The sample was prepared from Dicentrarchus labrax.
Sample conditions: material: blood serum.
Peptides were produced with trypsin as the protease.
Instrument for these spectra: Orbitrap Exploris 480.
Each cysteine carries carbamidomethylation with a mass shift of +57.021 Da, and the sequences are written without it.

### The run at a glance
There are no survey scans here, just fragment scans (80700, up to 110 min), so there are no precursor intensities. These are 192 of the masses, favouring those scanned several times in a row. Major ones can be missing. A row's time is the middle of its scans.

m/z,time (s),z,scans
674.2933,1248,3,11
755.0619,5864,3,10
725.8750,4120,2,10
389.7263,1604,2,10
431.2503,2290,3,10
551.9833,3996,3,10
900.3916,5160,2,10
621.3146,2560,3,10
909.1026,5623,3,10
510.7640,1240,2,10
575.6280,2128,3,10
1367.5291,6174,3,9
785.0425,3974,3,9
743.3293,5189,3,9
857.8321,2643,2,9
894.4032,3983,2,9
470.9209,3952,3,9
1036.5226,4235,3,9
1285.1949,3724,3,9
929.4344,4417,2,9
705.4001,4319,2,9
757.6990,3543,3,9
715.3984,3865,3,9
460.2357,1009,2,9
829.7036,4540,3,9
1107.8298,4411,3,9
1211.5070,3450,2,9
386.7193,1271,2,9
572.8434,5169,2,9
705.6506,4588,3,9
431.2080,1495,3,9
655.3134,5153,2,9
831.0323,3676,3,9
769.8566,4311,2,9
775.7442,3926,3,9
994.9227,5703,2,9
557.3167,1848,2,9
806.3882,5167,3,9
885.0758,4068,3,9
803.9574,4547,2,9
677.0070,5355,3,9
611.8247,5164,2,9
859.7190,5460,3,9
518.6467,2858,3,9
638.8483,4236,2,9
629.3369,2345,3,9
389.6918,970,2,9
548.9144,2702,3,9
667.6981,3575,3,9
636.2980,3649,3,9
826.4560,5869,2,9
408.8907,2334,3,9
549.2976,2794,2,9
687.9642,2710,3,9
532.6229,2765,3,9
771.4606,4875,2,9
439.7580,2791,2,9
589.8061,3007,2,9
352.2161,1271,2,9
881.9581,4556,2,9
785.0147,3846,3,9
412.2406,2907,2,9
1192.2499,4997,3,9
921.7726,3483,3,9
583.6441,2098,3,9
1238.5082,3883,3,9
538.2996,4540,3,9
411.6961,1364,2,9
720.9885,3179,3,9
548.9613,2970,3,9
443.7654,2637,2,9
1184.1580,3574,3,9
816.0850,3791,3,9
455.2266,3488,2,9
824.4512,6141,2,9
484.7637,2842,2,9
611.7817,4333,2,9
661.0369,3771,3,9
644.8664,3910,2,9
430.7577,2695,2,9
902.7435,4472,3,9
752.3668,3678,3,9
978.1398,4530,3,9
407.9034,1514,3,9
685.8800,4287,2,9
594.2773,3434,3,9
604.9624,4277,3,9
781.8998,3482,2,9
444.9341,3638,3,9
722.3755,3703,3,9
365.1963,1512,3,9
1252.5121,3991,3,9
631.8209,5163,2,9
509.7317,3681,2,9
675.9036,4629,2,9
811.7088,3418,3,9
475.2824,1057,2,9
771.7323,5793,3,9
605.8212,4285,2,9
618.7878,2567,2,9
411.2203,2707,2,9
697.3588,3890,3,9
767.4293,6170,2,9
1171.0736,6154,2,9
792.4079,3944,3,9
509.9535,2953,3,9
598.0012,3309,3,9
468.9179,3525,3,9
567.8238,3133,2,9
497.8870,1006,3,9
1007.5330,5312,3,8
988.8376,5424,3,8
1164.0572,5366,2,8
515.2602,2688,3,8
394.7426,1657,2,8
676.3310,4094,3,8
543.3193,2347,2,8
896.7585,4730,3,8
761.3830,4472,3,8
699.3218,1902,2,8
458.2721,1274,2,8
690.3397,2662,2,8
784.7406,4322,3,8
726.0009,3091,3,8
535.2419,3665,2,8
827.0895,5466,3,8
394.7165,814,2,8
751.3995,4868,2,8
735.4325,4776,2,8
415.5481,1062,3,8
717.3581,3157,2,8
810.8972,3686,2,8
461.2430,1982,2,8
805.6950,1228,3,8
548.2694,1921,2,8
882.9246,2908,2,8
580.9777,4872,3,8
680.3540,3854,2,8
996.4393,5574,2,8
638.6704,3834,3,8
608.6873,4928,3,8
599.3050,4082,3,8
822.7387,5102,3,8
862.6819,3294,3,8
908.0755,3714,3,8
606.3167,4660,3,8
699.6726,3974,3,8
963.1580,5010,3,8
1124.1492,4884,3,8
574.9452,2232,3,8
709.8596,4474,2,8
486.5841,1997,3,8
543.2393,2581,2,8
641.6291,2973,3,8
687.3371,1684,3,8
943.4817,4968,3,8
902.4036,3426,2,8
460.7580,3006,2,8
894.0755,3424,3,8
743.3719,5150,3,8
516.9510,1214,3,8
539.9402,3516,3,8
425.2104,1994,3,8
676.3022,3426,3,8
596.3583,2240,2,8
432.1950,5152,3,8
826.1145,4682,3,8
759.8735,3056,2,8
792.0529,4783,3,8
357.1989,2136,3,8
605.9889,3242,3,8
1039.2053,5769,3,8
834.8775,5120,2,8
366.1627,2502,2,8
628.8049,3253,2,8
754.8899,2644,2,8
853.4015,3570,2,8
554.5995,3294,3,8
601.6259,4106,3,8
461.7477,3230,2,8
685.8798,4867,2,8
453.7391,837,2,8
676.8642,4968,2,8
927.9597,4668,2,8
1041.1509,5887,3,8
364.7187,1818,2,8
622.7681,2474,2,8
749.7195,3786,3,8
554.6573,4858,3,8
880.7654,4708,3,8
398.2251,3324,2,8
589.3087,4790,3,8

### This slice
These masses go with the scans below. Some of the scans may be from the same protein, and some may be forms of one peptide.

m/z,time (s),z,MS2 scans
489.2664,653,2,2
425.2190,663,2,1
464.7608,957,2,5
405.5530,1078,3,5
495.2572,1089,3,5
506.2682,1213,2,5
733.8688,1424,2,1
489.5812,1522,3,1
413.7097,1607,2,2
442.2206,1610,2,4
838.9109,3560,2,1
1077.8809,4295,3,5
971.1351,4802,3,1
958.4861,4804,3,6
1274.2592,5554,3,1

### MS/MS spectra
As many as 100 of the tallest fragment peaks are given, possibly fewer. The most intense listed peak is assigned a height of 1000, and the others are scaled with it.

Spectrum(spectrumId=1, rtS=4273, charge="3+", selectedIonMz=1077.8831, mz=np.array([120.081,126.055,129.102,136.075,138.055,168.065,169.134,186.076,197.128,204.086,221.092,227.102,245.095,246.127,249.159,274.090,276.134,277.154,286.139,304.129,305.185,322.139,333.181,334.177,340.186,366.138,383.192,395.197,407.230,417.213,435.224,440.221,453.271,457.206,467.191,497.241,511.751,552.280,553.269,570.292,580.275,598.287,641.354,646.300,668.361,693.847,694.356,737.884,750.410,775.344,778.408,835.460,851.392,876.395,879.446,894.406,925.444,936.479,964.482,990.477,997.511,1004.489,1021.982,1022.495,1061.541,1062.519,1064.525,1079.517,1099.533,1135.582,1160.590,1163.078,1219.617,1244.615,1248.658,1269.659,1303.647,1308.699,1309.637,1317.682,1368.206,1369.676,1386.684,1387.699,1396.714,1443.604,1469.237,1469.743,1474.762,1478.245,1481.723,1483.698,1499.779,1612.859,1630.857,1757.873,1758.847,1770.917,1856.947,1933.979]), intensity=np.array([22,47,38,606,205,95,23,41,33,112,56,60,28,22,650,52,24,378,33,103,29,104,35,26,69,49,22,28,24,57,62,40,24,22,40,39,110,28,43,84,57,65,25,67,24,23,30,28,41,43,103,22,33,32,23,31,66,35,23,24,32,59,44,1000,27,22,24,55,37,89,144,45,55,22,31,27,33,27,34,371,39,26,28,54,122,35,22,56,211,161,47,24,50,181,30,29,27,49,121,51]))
Best hit: YLYGTPVITTEHPEGVPEIIPPCYKETK, 0.99
Protein: Alpha-2-macroglobulin (LOC127362165, A0A8P4G730)
Peak assignments: 668.361 y5, 925.444 y7, 1022.495 y8, 511.751 y8++, 1135.582 y9, 1248.658 y10, 1474.762 y12, 737.884 y12++, 1630.857 y14, 1856.947 y16, 997.511 y17++, 1163.078 y20++, 1219.617 y21++, 1317.682 y23++, 1368.206 y24++, 1396.714 y25++, 1478.245 y26++, 277.154 b2, 440.221 b3, 497.241 b4, 598.287 b5, 1757.873 b16, 879.446 b16++, 129.102 y1-H2O, 1004.489 y8-H2O, 778.408 y13-H2O++, 1612.859 y14-H2O, 1387.699 y25-H2O++, 1469.237 y26-H2O++, 1469.743 y26-NH3++, 580.275 b5-H2O, 249.159 a2, 570.292 a5, 169.134 PV-CO internal, 197.128 PV internal, 221.092 YG internal, 227.102 PE internal, 286.139 EGV internal, 304.129 YGT-H2O internal, 322.139 YGT internal, 334.177 LYG internal, 340.186 PEI internal, 383.192 PEGV internal, 435.224 LYGT internal, 453.271 PEII internal, 641.354 PVITTE internal, 646.300 PPCYK internal, 775.344 PPCYKE internal, 136.075 imm(Y)

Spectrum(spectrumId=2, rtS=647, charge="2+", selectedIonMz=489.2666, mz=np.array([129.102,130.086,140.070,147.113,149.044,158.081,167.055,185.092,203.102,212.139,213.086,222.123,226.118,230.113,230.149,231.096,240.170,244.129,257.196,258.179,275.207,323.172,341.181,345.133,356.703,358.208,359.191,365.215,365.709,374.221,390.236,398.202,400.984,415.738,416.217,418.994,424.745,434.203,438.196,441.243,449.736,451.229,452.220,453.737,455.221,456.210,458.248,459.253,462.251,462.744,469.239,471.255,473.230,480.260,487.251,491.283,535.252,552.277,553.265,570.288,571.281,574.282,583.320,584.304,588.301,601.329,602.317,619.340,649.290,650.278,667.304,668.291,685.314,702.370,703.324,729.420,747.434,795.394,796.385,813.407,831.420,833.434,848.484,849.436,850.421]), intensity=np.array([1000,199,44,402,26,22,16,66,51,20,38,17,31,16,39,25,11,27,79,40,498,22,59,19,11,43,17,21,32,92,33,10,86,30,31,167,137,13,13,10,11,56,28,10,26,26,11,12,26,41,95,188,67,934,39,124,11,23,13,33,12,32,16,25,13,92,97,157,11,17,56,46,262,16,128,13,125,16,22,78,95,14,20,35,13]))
Best hit: ETKQTDKK, 0.99
Protein: Alpha-2-macroglobulin (LOC127362165, A0A8P4G730)
Peak assignments: 147.113 y1, 275.207 y2, 390.236 y3, 491.283 y4, 619.340 y5, 747.434 y6, 374.221 y6++, 848.484 y7, 424.745 y7++, 231.096 b2, 359.191 b3, 487.251 b4, 244.129 b4++, 588.301 b5, 703.324 b6, 831.420 b7, 416.217 b7++, 129.102 y1-H2O, 130.086 y1-NH3, 257.196 y2-H2O, 258.179 y2-NH3, 601.329 y5-H2O, 602.317 y5-NH3, 729.420 y6-H2O, 365.215 y6-H2O++, 365.709 y6-NH3++, 415.738 y7-H2O++, 213.086 b2-H2O, 341.181 b3-H2O, 469.239 b4-H2O, 570.288 b5-H2O, 685.314 b6-H2O, 813.407 b7-H2O, 203.102 a2, 459.253 a4, 480.260 precursor-H2O++, 212.139 TK-H2O internal, 230.113 QT internal, 230.149 TK internal, 358.208 TKQ internal

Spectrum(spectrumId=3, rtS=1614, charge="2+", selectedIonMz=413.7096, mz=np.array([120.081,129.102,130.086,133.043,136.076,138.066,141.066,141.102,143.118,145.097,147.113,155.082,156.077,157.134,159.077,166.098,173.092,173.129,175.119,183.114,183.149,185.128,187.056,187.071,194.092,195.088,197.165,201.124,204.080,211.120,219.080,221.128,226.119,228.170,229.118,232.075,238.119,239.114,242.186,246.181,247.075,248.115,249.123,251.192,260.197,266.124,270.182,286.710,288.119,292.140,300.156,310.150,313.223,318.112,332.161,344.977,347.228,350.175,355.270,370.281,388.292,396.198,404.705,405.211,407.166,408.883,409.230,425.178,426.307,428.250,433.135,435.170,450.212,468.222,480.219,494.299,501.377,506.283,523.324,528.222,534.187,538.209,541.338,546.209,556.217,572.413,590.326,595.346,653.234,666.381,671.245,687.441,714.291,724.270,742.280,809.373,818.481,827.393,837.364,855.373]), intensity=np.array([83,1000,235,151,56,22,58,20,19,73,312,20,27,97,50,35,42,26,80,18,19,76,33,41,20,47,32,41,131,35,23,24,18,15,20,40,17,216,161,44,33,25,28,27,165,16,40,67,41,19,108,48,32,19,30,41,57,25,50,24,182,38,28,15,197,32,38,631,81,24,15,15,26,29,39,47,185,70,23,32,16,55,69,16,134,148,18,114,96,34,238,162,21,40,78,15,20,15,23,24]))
Best hit: CATFTVK, 0.90
Protein: Alpha-2-macroglobulin (LOC127362165, A0A8P4G730)
Peak assignments: 147.113 y1, 246.181 y2, 347.228 y3, 494.299 y4, 595.346 y5, 666.381 y6, 232.075 b2, 129.102 y1-H2O, 130.086 y1-NH3, 228.170 y2-H2O, 133.043 a1, 204.080 a2, 404.705 precursor-H2O++, 120.081 imm(F)

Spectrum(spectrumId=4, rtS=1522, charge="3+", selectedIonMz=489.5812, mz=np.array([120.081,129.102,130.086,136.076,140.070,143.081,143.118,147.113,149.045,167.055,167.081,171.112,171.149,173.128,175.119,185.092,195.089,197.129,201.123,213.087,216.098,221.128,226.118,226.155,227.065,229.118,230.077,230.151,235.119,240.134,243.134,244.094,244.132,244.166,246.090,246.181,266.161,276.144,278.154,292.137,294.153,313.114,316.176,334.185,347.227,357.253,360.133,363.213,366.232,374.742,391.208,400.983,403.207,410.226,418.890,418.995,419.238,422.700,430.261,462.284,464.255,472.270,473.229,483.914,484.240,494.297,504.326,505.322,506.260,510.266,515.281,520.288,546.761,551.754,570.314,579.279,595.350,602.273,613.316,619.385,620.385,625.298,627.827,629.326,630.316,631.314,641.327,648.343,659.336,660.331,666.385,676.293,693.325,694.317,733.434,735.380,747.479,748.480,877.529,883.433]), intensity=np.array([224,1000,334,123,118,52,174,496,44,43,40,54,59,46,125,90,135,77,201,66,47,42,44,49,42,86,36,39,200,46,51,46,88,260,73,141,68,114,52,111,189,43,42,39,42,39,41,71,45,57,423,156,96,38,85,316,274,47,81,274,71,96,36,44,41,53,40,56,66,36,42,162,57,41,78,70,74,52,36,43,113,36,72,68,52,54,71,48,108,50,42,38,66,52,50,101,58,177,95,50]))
Relative to scan 3, the neutral mass is about 640.32 Da heavier. The peaks in common include that scan's y1, y2, y3, y4, y5 and y6.
Best hit: (pyro)-QTDKKGCATFTVK, 0.99
Protein: Alpha-2-macroglobulin (LOC127362165, A0A8P4G730)
Peak assignments: 147.113 y1, 246.181 y2, 347.227 y3, 494.297 y4, 595.350 y5, 666.385 y6, 883.433 y8, 506.260 y9++, 570.314 y10++, 627.827 y11++, 418.890 y11+++, 213.087 b2, 641.327 b6, 129.102 y1-H2O, 130.086 y1-NH3, 551.754 b10-H2O++, 602.273 b11-H2O++, 185.092 a2, 120.081 imm(F)

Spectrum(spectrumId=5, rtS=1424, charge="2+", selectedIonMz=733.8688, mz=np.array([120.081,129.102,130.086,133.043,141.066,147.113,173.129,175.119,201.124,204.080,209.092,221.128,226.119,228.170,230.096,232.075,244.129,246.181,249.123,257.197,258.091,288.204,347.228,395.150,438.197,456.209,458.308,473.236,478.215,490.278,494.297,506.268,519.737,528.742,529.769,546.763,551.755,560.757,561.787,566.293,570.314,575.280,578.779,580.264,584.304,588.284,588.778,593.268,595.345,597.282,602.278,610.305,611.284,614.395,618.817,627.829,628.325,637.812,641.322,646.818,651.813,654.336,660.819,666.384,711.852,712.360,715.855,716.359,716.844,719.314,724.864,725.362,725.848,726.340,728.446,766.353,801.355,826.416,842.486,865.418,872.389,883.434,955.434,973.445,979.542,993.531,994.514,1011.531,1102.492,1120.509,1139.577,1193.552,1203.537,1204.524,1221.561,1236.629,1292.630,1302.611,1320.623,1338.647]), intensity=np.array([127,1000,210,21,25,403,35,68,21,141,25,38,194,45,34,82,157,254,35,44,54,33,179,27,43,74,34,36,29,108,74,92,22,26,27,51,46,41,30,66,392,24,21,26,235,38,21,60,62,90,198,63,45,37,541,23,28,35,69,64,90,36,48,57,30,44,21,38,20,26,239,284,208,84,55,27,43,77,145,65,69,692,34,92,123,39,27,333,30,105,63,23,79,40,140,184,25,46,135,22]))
Same neutral mass as scan 4, in a different charge state, but 2 min earlier. The peaks in common include that scan's y3, y4, y5, y6, y8, y9++, y10++ and y11++.
Best hit: (pyro)-QTDKKGCATFTVK, 0.99
Protein: Alpha-2-macroglobulin (LOC127362165, A0A8P4G730)
Peak assignments: 147.113 y1, 246.181 y2, 347.228 y3, 494.297 y4, 595.345 y5, 666.384 y6, 826.416 y7, 883.434 y8, 1011.531 y9, 506.268 y9++, 570.314 y10++, 627.829 y11++, 456.209 b4, 584.304 b5, 641.322 b6, 801.355 b7, 872.389 b8, 973.445 b9, 1120.509 b10, 560.757 b10++, 1221.561 b11, 611.284 b11++, 1320.623 b12, 660.819 b12++, 129.102 y1-H2O, 130.086 y1-NH3, 228.170 y2-H2O, 865.418 y8-H2O, 438.197 b4-H2O, 566.293 b5-H2O, 955.434 b9-H2O, 478.215 b9-H2O++, 1102.492 b10-H2O, 551.755 b10-H2O++, 1203.537 b11-H2O, 1204.524 b11-NH3, 602.278 b11-H2O++, 1302.611 b12-H2O, 651.813 b12-H2O++, 1292.630 a12, 724.864 precursor-H2O++, 725.362 precursor-NH3++, 173.129 TV-CO internal, 201.124 TV internal, 204.080 CA-CO internal, 221.128 TF-CO internal, 232.075 CA internal, 244.129 DK internal, 249.123 TF internal, 257.197 KK internal, 120.081 imm(F), 133.043 imm(C(cam))

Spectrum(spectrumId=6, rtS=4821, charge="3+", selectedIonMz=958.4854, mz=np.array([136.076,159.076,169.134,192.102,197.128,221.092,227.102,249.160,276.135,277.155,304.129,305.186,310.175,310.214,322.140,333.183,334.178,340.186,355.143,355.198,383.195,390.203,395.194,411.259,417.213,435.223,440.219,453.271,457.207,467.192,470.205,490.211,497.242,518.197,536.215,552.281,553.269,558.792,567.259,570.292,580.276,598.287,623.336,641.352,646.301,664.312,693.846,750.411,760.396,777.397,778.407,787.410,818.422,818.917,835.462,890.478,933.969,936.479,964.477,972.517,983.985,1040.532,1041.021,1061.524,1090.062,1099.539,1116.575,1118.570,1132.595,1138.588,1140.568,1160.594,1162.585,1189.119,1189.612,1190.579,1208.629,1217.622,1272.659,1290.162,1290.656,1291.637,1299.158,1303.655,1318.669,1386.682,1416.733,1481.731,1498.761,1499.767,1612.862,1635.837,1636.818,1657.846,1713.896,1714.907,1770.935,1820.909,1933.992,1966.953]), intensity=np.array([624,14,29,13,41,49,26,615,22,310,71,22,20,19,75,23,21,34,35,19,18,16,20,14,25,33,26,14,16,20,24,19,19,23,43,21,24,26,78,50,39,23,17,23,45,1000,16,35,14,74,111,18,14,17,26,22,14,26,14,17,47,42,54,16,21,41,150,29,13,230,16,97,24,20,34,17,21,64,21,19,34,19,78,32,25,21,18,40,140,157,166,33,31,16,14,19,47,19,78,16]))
Against scan 1, the neutral mass is about 358.19 Da lighter. The peaks in common include scan 1's b2, b3, b4 and b5. Shifted by that mass: scan 1's y5 to 310.175 (y2 here), y7 to 567.259 (y4 here), y8 to 664.312 (y5 here), y9 to 777.397 (y6 here), y10 to 890.478 (y7 here).
Best hit: YLYGTPVITTEHPEGVPEIIPPCYK, 0.99
Protein: Alpha-2-macroglobulin (LOC127362165, A0A8P4G730)
Peak assignments: 310.175 y2, 470.205 y3, 567.259 y4, 664.312 y5, 777.397 y6, 890.478 y7, 1116.575 y9, 558.792 y9++, 1272.659 y11, 1498.761 y13, 1635.837 y14, 818.422 y14++, 1966.953 y17, 983.985 y17++, 1040.532 y18++, 1090.062 y19++, 1138.588 y20++, 1189.119 y21++, 1217.622 y22++, 1299.158 y23++, 277.155 b2, 440.219 b3, 497.242 b4, 598.287 b5, 1099.539 y9-NH3, 1481.731 y13-NH3, 1208.629 y22-H2O++, 1290.162 y23-H2O++, 1290.656 y23-NH3++, 580.276 b5-H2O, 249.160 a2, 570.292 a5, 159.076 GT internal, 169.134 PV-CO internal, 197.128 PV internal, 221.092 YG internal, 227.102 PE internal, 304.129 YGT-H2O internal, 310.214 PVI internal, 322.140 YGT internal, 334.178 LYG internal, 340.186 PEI internal, 355.143 PPC internal, 355.198 GTPV internal, 383.195 PEGV internal, 411.259 TPVI internal, 435.223 LYGT internal, 453.271 PEII internal, 641.352 PVITTE internal, 136.076 imm(Y), 818.917 y14++ isotope, 1189.612 y21++ isotope, 1499.767 y13 isotope

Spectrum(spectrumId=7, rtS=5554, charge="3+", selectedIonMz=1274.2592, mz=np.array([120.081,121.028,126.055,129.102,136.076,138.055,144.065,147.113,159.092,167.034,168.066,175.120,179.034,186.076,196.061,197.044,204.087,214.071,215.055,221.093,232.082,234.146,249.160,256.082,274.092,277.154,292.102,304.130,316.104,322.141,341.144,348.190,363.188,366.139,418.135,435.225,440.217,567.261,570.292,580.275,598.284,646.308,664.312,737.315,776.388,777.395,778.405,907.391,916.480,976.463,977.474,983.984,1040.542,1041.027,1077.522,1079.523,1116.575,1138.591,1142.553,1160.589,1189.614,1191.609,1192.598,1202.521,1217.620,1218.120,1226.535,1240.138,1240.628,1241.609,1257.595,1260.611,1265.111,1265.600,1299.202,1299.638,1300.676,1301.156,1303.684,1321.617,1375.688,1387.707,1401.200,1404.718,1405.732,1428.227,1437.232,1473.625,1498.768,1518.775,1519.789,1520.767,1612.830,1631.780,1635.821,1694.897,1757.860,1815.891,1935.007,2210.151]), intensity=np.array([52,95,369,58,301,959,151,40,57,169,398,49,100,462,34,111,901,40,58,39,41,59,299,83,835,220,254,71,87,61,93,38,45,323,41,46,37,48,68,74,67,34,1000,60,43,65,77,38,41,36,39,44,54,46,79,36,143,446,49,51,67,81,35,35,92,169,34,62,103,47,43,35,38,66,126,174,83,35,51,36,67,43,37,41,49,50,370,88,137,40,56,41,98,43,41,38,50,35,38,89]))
Best hit: YLYGTPVITTEHPEGVPEIIPPCYK with O-linked sugar of composition HexNAc1Hex1NeuAc2 (+947.323 Da); the site is not settled, 0.90
Protein: Alpha-2-macroglobulin (LOC127362165, A0A8P4G730)
Peak assignments: 147.113 y1, 567.261 y4, 664.312 y5, 777.395 y6, 1116.575 y9, 1498.768 y13, 1635.821 y14, 983.984 y17++, 1138.591 y20++, 1217.620 y22++, 277.154 b2, 440.217 b3, 598.284 b5, 1375.688 b12, 1757.860 b16, 2210.151 b20, 129.102 y1-H2O, 580.275 b5-H2O, 776.388 b7-H2O, 249.160 a2, 570.292 a5, 138.055 oxonium HexNAc fragment, 144.065 oxonium HexNAc fragment, 168.066 oxonium HexNAc-2H2O, 186.076 oxonium HexNAc-H2O, 204.087 oxonium HexNAc, 274.092 oxonium NeuAc-H2O, 292.102 oxonium NeuAc, 366.139 oxonium HexHexNAc, 1437.232 Y0++, 221.093 YG internal, 304.130 YGT-H2O internal, 322.141 YGT internal, 435.225 LYGT internal, 136.076 imm(Y), 1218.120 y22++ isotope

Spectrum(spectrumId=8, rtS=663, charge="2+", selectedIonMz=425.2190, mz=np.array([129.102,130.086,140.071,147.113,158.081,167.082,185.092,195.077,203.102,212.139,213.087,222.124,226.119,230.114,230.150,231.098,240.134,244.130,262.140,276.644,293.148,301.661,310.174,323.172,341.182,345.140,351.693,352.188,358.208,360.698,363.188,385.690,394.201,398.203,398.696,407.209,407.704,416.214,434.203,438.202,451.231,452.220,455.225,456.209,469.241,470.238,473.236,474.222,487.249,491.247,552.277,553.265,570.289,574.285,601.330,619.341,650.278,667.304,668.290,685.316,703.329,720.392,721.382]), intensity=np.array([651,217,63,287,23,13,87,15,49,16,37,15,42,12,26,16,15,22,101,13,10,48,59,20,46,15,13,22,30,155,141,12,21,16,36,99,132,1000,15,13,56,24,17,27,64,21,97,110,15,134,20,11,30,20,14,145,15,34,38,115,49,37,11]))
Relative to scan 2, the neutral mass is about 128.10 Da lighter. Recurring here: scan 2's b2, b4, b4++, b6 and y1. Shifted by that mass, divided by the ion's charge: that scan's y3 to 262.140 (y2 here), y4 to 363.188 (y3 here), y5 to 491.247 (y4 here), y6 to 619.341 (y5 here), y6++ to 310.174 (y5++ here).
Best hit: ETKQTDK, 0.99
Protein: Alpha-2-macroglobulin (LOC127362165, A0A8P4G730)
Peak assignments: 147.113 y1, 262.140 y2, 363.188 y3, 491.247 y4, 619.341 y5, 310.174 y5++, 720.392 y6, 360.698 y6++, 231.098 b2, 487.249 b4, 244.130 b4++, 703.329 b6, 129.102 y1-H2O, 130.086 y1-NH3, 473.236 y4-H2O, 474.222 y4-NH3, 601.330 y5-H2O, 301.661 y5-NH3++, 351.693 y6-H2O++, 352.188 y6-NH3++, 213.087 b2-H2O, 341.182 b3-H2O, 469.241 b4-H2O, 570.289 b5-H2O, 685.316 b6-H2O, 203.102 a2, 416.214 precursor-H2O++, 212.139 TK-H2O internal, 230.114 QT internal, 230.150 TK internal, 345.140 QTD internal, 358.208 TKQ internal

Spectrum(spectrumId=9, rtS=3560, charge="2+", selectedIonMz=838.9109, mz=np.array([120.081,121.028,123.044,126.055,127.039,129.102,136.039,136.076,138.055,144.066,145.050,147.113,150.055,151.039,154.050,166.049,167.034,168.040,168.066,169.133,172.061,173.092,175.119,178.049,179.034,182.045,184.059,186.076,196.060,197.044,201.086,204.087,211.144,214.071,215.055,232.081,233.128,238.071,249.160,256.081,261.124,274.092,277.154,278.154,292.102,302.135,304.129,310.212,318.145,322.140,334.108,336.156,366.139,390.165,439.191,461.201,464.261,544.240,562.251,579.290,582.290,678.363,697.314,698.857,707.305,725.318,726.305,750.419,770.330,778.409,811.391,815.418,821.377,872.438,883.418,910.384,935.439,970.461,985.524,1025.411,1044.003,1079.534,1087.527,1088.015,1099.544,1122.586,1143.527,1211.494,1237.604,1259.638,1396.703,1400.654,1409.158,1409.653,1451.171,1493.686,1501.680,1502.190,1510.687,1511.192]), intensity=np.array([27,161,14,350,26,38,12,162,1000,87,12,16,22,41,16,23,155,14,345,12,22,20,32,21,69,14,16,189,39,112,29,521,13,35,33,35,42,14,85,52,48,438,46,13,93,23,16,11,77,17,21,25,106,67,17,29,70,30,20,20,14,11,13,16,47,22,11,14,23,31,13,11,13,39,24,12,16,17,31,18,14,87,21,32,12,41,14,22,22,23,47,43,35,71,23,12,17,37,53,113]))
Compared with scan 6, this peptide measures about 1196.63 Da lighter. Recurring here: scan 6's b2. Shifted by that mass: that scan's y13 to 302.135 (y3 here), y17 to 770.330 (y7 here).
Best hit: YLYGTPVITTEHPEG, 0.65
Protein: Alpha-2-macroglobulin (LOC127362165, A0A8P4G730), if the peptide is right
Peak assignments: 302.135 y3, 439.191 y4, 770.330 y7, 883.418 y8, 1079.534 y10, 1237.604 y12, 1400.654 y13, 277.154 b2, 249.160 a2, 136.076 imm(Y)

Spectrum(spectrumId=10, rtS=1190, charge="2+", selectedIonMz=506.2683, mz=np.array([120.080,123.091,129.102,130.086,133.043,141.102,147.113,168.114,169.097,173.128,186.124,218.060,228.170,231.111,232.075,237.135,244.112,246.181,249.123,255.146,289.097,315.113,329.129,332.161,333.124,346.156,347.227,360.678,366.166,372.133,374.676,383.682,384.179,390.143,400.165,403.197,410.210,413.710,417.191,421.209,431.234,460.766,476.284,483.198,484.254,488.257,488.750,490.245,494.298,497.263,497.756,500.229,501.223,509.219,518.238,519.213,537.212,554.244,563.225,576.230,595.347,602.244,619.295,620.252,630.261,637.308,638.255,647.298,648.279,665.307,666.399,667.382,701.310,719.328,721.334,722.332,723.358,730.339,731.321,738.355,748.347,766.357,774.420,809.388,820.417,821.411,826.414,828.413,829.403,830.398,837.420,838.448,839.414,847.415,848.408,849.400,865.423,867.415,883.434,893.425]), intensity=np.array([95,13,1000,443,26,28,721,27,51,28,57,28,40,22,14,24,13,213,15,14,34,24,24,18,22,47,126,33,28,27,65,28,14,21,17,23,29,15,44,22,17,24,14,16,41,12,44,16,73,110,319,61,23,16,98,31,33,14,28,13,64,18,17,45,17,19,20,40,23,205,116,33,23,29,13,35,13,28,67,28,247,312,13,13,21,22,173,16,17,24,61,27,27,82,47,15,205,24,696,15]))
Against scan 3, the neutral mass is about 185.12 Da heavier. Shared peaks include that scan's y1, y2, y3, y4 and y5. Moved by the same mass: scan 3's b2 to 417.191 (b4 here).
Best hit: KGCATFTVK, 0.99
Protein: Alpha-2-macroglobulin (LOC127362165, A0A8P4G730)
Peak assignments: 147.113 y1, 246.181 y2, 347.227 y3, 494.298 y4, 595.347 y5, 826.414 y7, 413.710 y7++, 883.434 y8, 186.124 b2, 346.156 b3, 417.191 b4, 518.238 b5, 665.307 b6, 766.357 b7, 383.682 b7++, 865.423 b8, 129.102 y1-H2O, 130.086 y1-NH3, 228.170 y2-H2O, 476.284 y4-H2O, 809.388 y7-NH3, 168.114 b2-H2O, 169.097 b2-NH3, 329.129 b3-NH3, 400.165 b4-NH3, 500.229 b5-H2O, 647.298 b6-H2O, 648.279 b6-NH3, 748.347 b7-H2O, 374.676 b7-H2O++, 847.415 b8-H2O, 490.245 a5, 738.355 a7, 497.263 precursor-H2O++, 497.756 precursor-NH3++, 218.060 GC internal, 231.111 TF-H2O internal, 232.075 CA internal, 249.123 TF internal, 289.097 GCA internal, 315.113 CAT-H2O internal, 333.124 CAT internal, 390.143 GCAT internal, 421.209 ATFT internal, 120.080 imm(F), 133.043 imm(C(cam))

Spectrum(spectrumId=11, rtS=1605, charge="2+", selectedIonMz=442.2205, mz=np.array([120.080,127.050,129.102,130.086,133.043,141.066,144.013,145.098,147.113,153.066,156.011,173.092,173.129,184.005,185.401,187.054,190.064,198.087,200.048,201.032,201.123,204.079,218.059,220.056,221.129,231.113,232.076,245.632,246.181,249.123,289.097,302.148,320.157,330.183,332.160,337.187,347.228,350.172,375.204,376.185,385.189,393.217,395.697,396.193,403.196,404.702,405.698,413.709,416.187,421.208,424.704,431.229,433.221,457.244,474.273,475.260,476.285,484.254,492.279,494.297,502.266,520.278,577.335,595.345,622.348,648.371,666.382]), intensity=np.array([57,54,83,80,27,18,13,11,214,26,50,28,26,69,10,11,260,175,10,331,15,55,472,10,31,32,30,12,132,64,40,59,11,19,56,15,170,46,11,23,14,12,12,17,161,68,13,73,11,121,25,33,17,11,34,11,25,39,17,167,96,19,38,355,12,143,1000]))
Relative to scan 3, this peptide measures about 57.02 Da heavier. Recurring here: scan 3's y1, y2, y3, y4, y5 and y6. Shifted by that mass: that scan's b2 to 289.097 (b3 here).
Best hit: GCATFTVK, 0.99
Protein: Alpha-2-macroglobulin (LOC127362165, A0A8P4G730)
Peak assignments: 147.113 y1, 246.181 y2, 347.228 y3, 494.297 y4, 595.345 y5, 666.382 y6, 413.709 y7++, 218.059 b2, 289.097 b3, 129.102 y1-H2O, 130.086 y1-NH3, 476.285 y4-H2O, 577.335 y5-H2O, 648.371 y6-H2O, 404.702 y7-H2O++, 200.048 b2-H2O, 190.064 a2, 145.098 AT-CO internal, 173.092 AT internal, 173.129 TV-CO internal, 201.123 TV internal, 204.079 CA-CO internal, 221.129 TF-CO internal, 231.113 TF-H2O internal, 232.076 CA internal, 249.123 TF internal, 302.148 ATF-H2O internal, 320.157 ATF internal, 332.160 TFT-H2O internal, 350.172 TFT internal, 421.208 ATFT internal, 120.080 imm(F), 133.043 imm(C(cam))

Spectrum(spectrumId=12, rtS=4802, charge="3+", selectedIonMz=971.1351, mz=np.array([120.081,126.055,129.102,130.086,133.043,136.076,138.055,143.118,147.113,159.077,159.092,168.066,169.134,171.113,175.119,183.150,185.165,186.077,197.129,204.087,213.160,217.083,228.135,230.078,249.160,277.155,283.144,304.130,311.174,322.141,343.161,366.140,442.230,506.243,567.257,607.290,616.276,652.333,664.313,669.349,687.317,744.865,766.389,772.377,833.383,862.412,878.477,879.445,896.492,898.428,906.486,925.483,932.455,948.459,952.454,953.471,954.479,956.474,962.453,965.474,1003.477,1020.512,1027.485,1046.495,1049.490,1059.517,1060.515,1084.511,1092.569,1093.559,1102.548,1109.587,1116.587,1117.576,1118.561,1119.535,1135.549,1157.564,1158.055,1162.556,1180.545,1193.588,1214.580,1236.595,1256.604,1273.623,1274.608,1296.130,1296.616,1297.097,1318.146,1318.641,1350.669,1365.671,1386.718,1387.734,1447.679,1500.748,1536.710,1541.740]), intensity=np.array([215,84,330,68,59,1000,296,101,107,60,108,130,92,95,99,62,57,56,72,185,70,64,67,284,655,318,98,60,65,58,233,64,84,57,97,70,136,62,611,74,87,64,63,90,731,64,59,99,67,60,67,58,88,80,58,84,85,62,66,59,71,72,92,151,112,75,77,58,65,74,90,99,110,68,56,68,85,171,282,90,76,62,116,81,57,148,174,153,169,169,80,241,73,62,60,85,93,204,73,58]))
Best hit: YLYGTPVITTEHPEGVPEIIPPCYK, carrying a calcium ion in place of two protons (+37.947 Da) at an undetermined site, 0.40
Protein: Alpha-2-macroglobulin (LOC127362165, A0A8P4G730), if the peptide is right
Peak assignments: 147.113 y1, 567.257 y4, 664.313 y5, 1536.710 y13, 1059.517 y18++, 1157.564 y20++, 1236.595 y22++, 1318.146 y23++, 277.155 b2, 1109.587 b10, 879.445 b16++, 129.102 y1-H2O, 130.086 y1-NH3, 1365.671 y24-H2O++, 249.160 a2, 965.474 precursor-NH3+++, 304.130 YGT-H2O internal, 322.141 YGT internal, 133.043 imm(C(cam)), 136.076 imm(Y), 1158.055 y20++ isotope, 1318.641 y23++ isotope

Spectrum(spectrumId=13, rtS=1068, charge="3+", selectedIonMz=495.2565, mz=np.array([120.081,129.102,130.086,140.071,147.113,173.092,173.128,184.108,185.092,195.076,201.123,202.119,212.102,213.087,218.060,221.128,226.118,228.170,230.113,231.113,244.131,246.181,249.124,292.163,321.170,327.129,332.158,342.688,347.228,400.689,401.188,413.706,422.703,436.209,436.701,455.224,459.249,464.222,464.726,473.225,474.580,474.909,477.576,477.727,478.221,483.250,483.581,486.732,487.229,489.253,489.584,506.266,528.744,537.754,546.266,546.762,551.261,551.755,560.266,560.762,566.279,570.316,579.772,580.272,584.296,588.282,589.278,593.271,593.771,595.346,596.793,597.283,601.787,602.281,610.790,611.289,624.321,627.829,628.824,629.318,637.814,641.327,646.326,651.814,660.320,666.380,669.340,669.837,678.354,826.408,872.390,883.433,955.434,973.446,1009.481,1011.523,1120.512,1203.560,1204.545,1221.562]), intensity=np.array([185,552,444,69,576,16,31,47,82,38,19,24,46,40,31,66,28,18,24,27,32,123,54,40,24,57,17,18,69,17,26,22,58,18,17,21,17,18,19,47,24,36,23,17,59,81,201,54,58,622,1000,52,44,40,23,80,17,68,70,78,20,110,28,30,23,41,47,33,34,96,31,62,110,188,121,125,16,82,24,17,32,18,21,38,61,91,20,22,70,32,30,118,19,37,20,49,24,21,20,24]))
Relative to scan 5, this peptide measures about 17.02 Da heavier. The peaks in common include scan 5's y5, y6, y7, y8, y9, y9++, y10++ and y11++.
Best hit: QTDKKGCATFTVK, 0.99
Protein: Alpha-2-macroglobulin (LOC127362165, A0A8P4G730)
Peak assignments: 147.113 y1, 246.181 y2, 347.228 y3, 595.346 y5, 666.380 y6, 826.408 y7, 413.706 y7++, 883.433 y8, 1011.523 y9, 506.266 y9++, 570.316 y10++, 627.829 y11++, 678.354 y12++, 230.113 b2, 129.102 y1-H2O, 130.086 y1-NH3, 228.170 y2-H2O, 669.837 y12-NH3++, 212.102 b2-H2O, 213.087 b2-NH3, 327.129 b3-H2O, 455.224 b4-H2O, 292.163 b5-H2O++, 641.327 b6-NH3, 321.170 b6-NH3++, 400.689 b7-H2O++, 872.390 b8-NH3, 436.209 b8-H2O++, 436.701 b8-NH3++, 973.446 b9-NH3, 486.732 b9-H2O++, 487.229 b9-NH3++, 1120.512 b10-NH3, 560.266 b10-H2O++, 560.762 b10-NH3++, 1221.562 b11-NH3, 610.790 b11-H2O++, 660.320 b12-H2O++, 202.119 a2, 489.253 precursor-H2O+++, 489.584 precursor-NH3+++, 173.092 AT internal, 173.128 TV-CO internal, 201.123 TV internal, 218.060 GC internal, 221.128 TF-CO internal, 231.113 TF-H2O internal, 244.131 DK internal, 249.124 TF internal, 120.081 imm(F), 611.289 b11-H2O++ isotope

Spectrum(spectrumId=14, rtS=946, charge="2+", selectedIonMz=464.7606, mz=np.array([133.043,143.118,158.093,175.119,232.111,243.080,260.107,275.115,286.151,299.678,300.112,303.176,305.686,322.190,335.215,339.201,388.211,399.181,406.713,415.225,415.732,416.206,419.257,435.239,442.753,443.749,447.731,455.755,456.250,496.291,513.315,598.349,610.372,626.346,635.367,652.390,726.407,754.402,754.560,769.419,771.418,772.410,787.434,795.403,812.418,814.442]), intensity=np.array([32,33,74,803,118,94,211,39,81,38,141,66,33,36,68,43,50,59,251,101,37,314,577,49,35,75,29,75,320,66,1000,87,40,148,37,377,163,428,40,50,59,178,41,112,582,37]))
Best hit: VCRPLQR, 0.75
Protein: Alpha-2-macroglobulin (LOC127362165, A0A8P4G730), if the peptide is right
Peak assignments: 175.119 y1, 303.176 y2, 513.315 y4, 335.215 y5++, 415.225 y6++, 260.107 b2, 416.206 b3, 626.346 b5, 754.402 b6, 158.093 y1-NH3, 286.151 y2-NH3, 496.291 y4-NH3, 652.390 y5-NH3, 812.418 y6-NH3, 406.713 y6-NH3++, 399.181 b3-NH3, 232.111 a2, 388.211 a3, 598.349 a5, 726.407 a6, 455.755 precursor-H2O++, 456.250 precursor-NH3++, 339.201 PLQ internal, 133.043 imm(C(cam))

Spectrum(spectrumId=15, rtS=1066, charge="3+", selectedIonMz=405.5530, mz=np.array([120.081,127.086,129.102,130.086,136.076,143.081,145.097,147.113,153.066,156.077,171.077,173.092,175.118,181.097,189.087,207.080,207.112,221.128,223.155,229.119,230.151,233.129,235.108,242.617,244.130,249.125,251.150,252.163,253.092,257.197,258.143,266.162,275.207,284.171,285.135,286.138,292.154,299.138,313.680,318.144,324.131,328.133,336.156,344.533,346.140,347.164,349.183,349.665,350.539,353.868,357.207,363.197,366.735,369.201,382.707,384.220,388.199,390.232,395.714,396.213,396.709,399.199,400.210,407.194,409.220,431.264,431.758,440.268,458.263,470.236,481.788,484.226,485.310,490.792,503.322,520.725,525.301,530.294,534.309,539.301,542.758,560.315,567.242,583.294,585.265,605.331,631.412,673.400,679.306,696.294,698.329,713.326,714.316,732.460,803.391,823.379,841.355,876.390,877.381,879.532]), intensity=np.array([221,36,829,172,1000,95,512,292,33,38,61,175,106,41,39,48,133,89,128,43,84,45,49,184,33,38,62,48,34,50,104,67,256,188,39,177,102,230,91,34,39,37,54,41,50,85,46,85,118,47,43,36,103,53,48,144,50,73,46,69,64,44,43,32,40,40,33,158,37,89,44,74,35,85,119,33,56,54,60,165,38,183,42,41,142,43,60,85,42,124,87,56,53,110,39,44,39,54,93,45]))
Best hit: M(ox)STFTKLDKK, 0.99
Protein: Alpha-2-macroglobulin (LOC127362165, A0A8P4G730)
Peak assignments: 147.113 y1, 275.207 y2, 390.232 y3, 503.322 y4, 252.163 y4++, 631.412 y5, 732.460 y6, 366.735 y6++, 879.532 y7, 440.268 y7++, 490.792 y8++, 534.309 y9++, 129.102 y1-H2O, 130.086 y1-NH3, 257.197 y2-H2O, 485.310 y4-H2O, 431.264 y7-H2O++, 431.758 y7-NH3++, 481.788 y8-H2O++, 525.301 y9-H2O++, 171.077 b2-CH4SO, 207.080 a2, 384.220 precursor-CH4SO+++, 458.263 TKLD internal, 120.081 imm(F)
Likely co-fragmented peptide: TAYYQDADHK [z=3] - 173.092 b2, 284.171 y2, 336.156 b3, 399.199 y3, 470.236 y4, 585.265 y5, 713.326 y6, 876.390 y7

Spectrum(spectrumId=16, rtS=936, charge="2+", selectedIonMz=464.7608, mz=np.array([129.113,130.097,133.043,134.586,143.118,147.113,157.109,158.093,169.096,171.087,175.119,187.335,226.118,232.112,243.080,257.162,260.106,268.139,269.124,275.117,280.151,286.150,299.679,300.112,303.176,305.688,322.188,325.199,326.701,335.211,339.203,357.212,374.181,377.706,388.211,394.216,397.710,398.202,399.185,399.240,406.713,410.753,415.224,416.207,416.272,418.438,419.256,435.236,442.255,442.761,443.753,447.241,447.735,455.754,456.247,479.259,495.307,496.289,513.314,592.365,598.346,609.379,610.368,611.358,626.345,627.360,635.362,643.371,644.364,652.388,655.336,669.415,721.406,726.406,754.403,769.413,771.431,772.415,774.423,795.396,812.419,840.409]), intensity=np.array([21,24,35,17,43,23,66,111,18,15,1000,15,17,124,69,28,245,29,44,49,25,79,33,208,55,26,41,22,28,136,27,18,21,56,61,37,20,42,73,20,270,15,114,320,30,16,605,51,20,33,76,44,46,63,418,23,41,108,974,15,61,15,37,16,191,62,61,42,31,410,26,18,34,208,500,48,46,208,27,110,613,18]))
Best hit: VCRPLQR, 0.45
Protein: Alpha-2-macroglobulin (LOC127362165, A0A8P4G730), if the peptide is right
Peak assignments: 175.119 y1, 303.176 y2, 513.314 y4, 257.162 y4++, 669.415 y5, 335.211 y5++, 415.224 y6++, 260.106 b2, 416.207 b3, 626.345 b5, 754.403 b6, 377.706 b6++, 157.109 y1-H2O, 158.093 y1-NH3, 286.150 y2-NH3, 495.307 y4-H2O, 496.289 y4-NH3, 652.388 y5-NH3, 326.701 y5-NH3++, 812.419 y6-NH3, 406.713 y6-NH3++, 399.185 b3-NH3, 232.112 a2, 388.211 a3, 598.346 a5, 726.406 a6, 455.754 precursor-H2O++, 456.247 precursor-NH3++, 339.203 PLQ internal, 129.113 imm(R), 133.043 imm(C(cam))

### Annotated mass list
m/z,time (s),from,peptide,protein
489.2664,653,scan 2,ETKQTDKK,Alpha-2-macroglobulin (A0A8P4G730)
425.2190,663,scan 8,ETKQTDK,Alpha-2-macroglobulin (A0A8P4G730)
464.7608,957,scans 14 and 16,VCRPLQR (uncertain),"Alpha-2-macroglobulin (A0A8P4G730), if the peptide is right"
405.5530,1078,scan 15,M(ox)STFTKLDKK,Alpha-2-macroglobulin (A0A8P4G730)
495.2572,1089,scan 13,QTDKKGCATFTVK,Alpha-2-macroglobulin (A0A8P4G730)
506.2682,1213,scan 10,KGCATFTVK,Alpha-2-macroglobulin (A0A8P4G730)
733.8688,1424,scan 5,(pyro)-QTDKKGCATFTVK,Alpha-2-macroglobulin (A0A8P4G730)
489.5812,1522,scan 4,(pyro)-QTDKKGCATFTVK,Alpha-2-macroglobulin (A0A8P4G730)
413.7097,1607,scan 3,CATFTVK,Alpha-2-macroglobulin (A0A8P4G730)
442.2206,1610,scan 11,GCATFTVK,Alpha-2-macroglobulin (A0A8P4G730)
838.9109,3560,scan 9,YLYGTPVITTEHPEG (uncertain),"Alpha-2-macroglobulin (A0A8P4G730), if the peptide is right"
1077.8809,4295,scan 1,YLYGTPVITTEHPEGVPEIIPPCYKETK,Alpha-2-macroglobulin (A0A8P4G730)
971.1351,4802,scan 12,YLYGTPVITTEHPEGVPEIIPPCYK + a calcium ion in place of two protons (+37.947 Da) (site open) (only a guess),"Alpha-2-macroglobulin (A0A8P4G730), if the peptide is right"
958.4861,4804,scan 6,YLYGTPVITTEHPEGVPEIIPPCYK,Alpha-2-macroglobulin (A0A8P4G730)
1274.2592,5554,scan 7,YLYGTPVITTEHPEGVPEIIPPCYK with O-linked sugar of composition HexNAc1Hex1NeuAc2 (+947.323 Da) (unlocalised),Alpha-2-macroglobulin (A0A8P4G730)

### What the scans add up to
- Scans 1, 2, 3, 4, 5, 6, 7, 8, 10, 11, 13 and 15: 9 peptides of Alpha-2-macroglobulin (LOC127362165, A0A8P4G730). These scans cover residues 272-322 of its 1460 residues. Scans 9, 12, 14 and 16 may belong here too.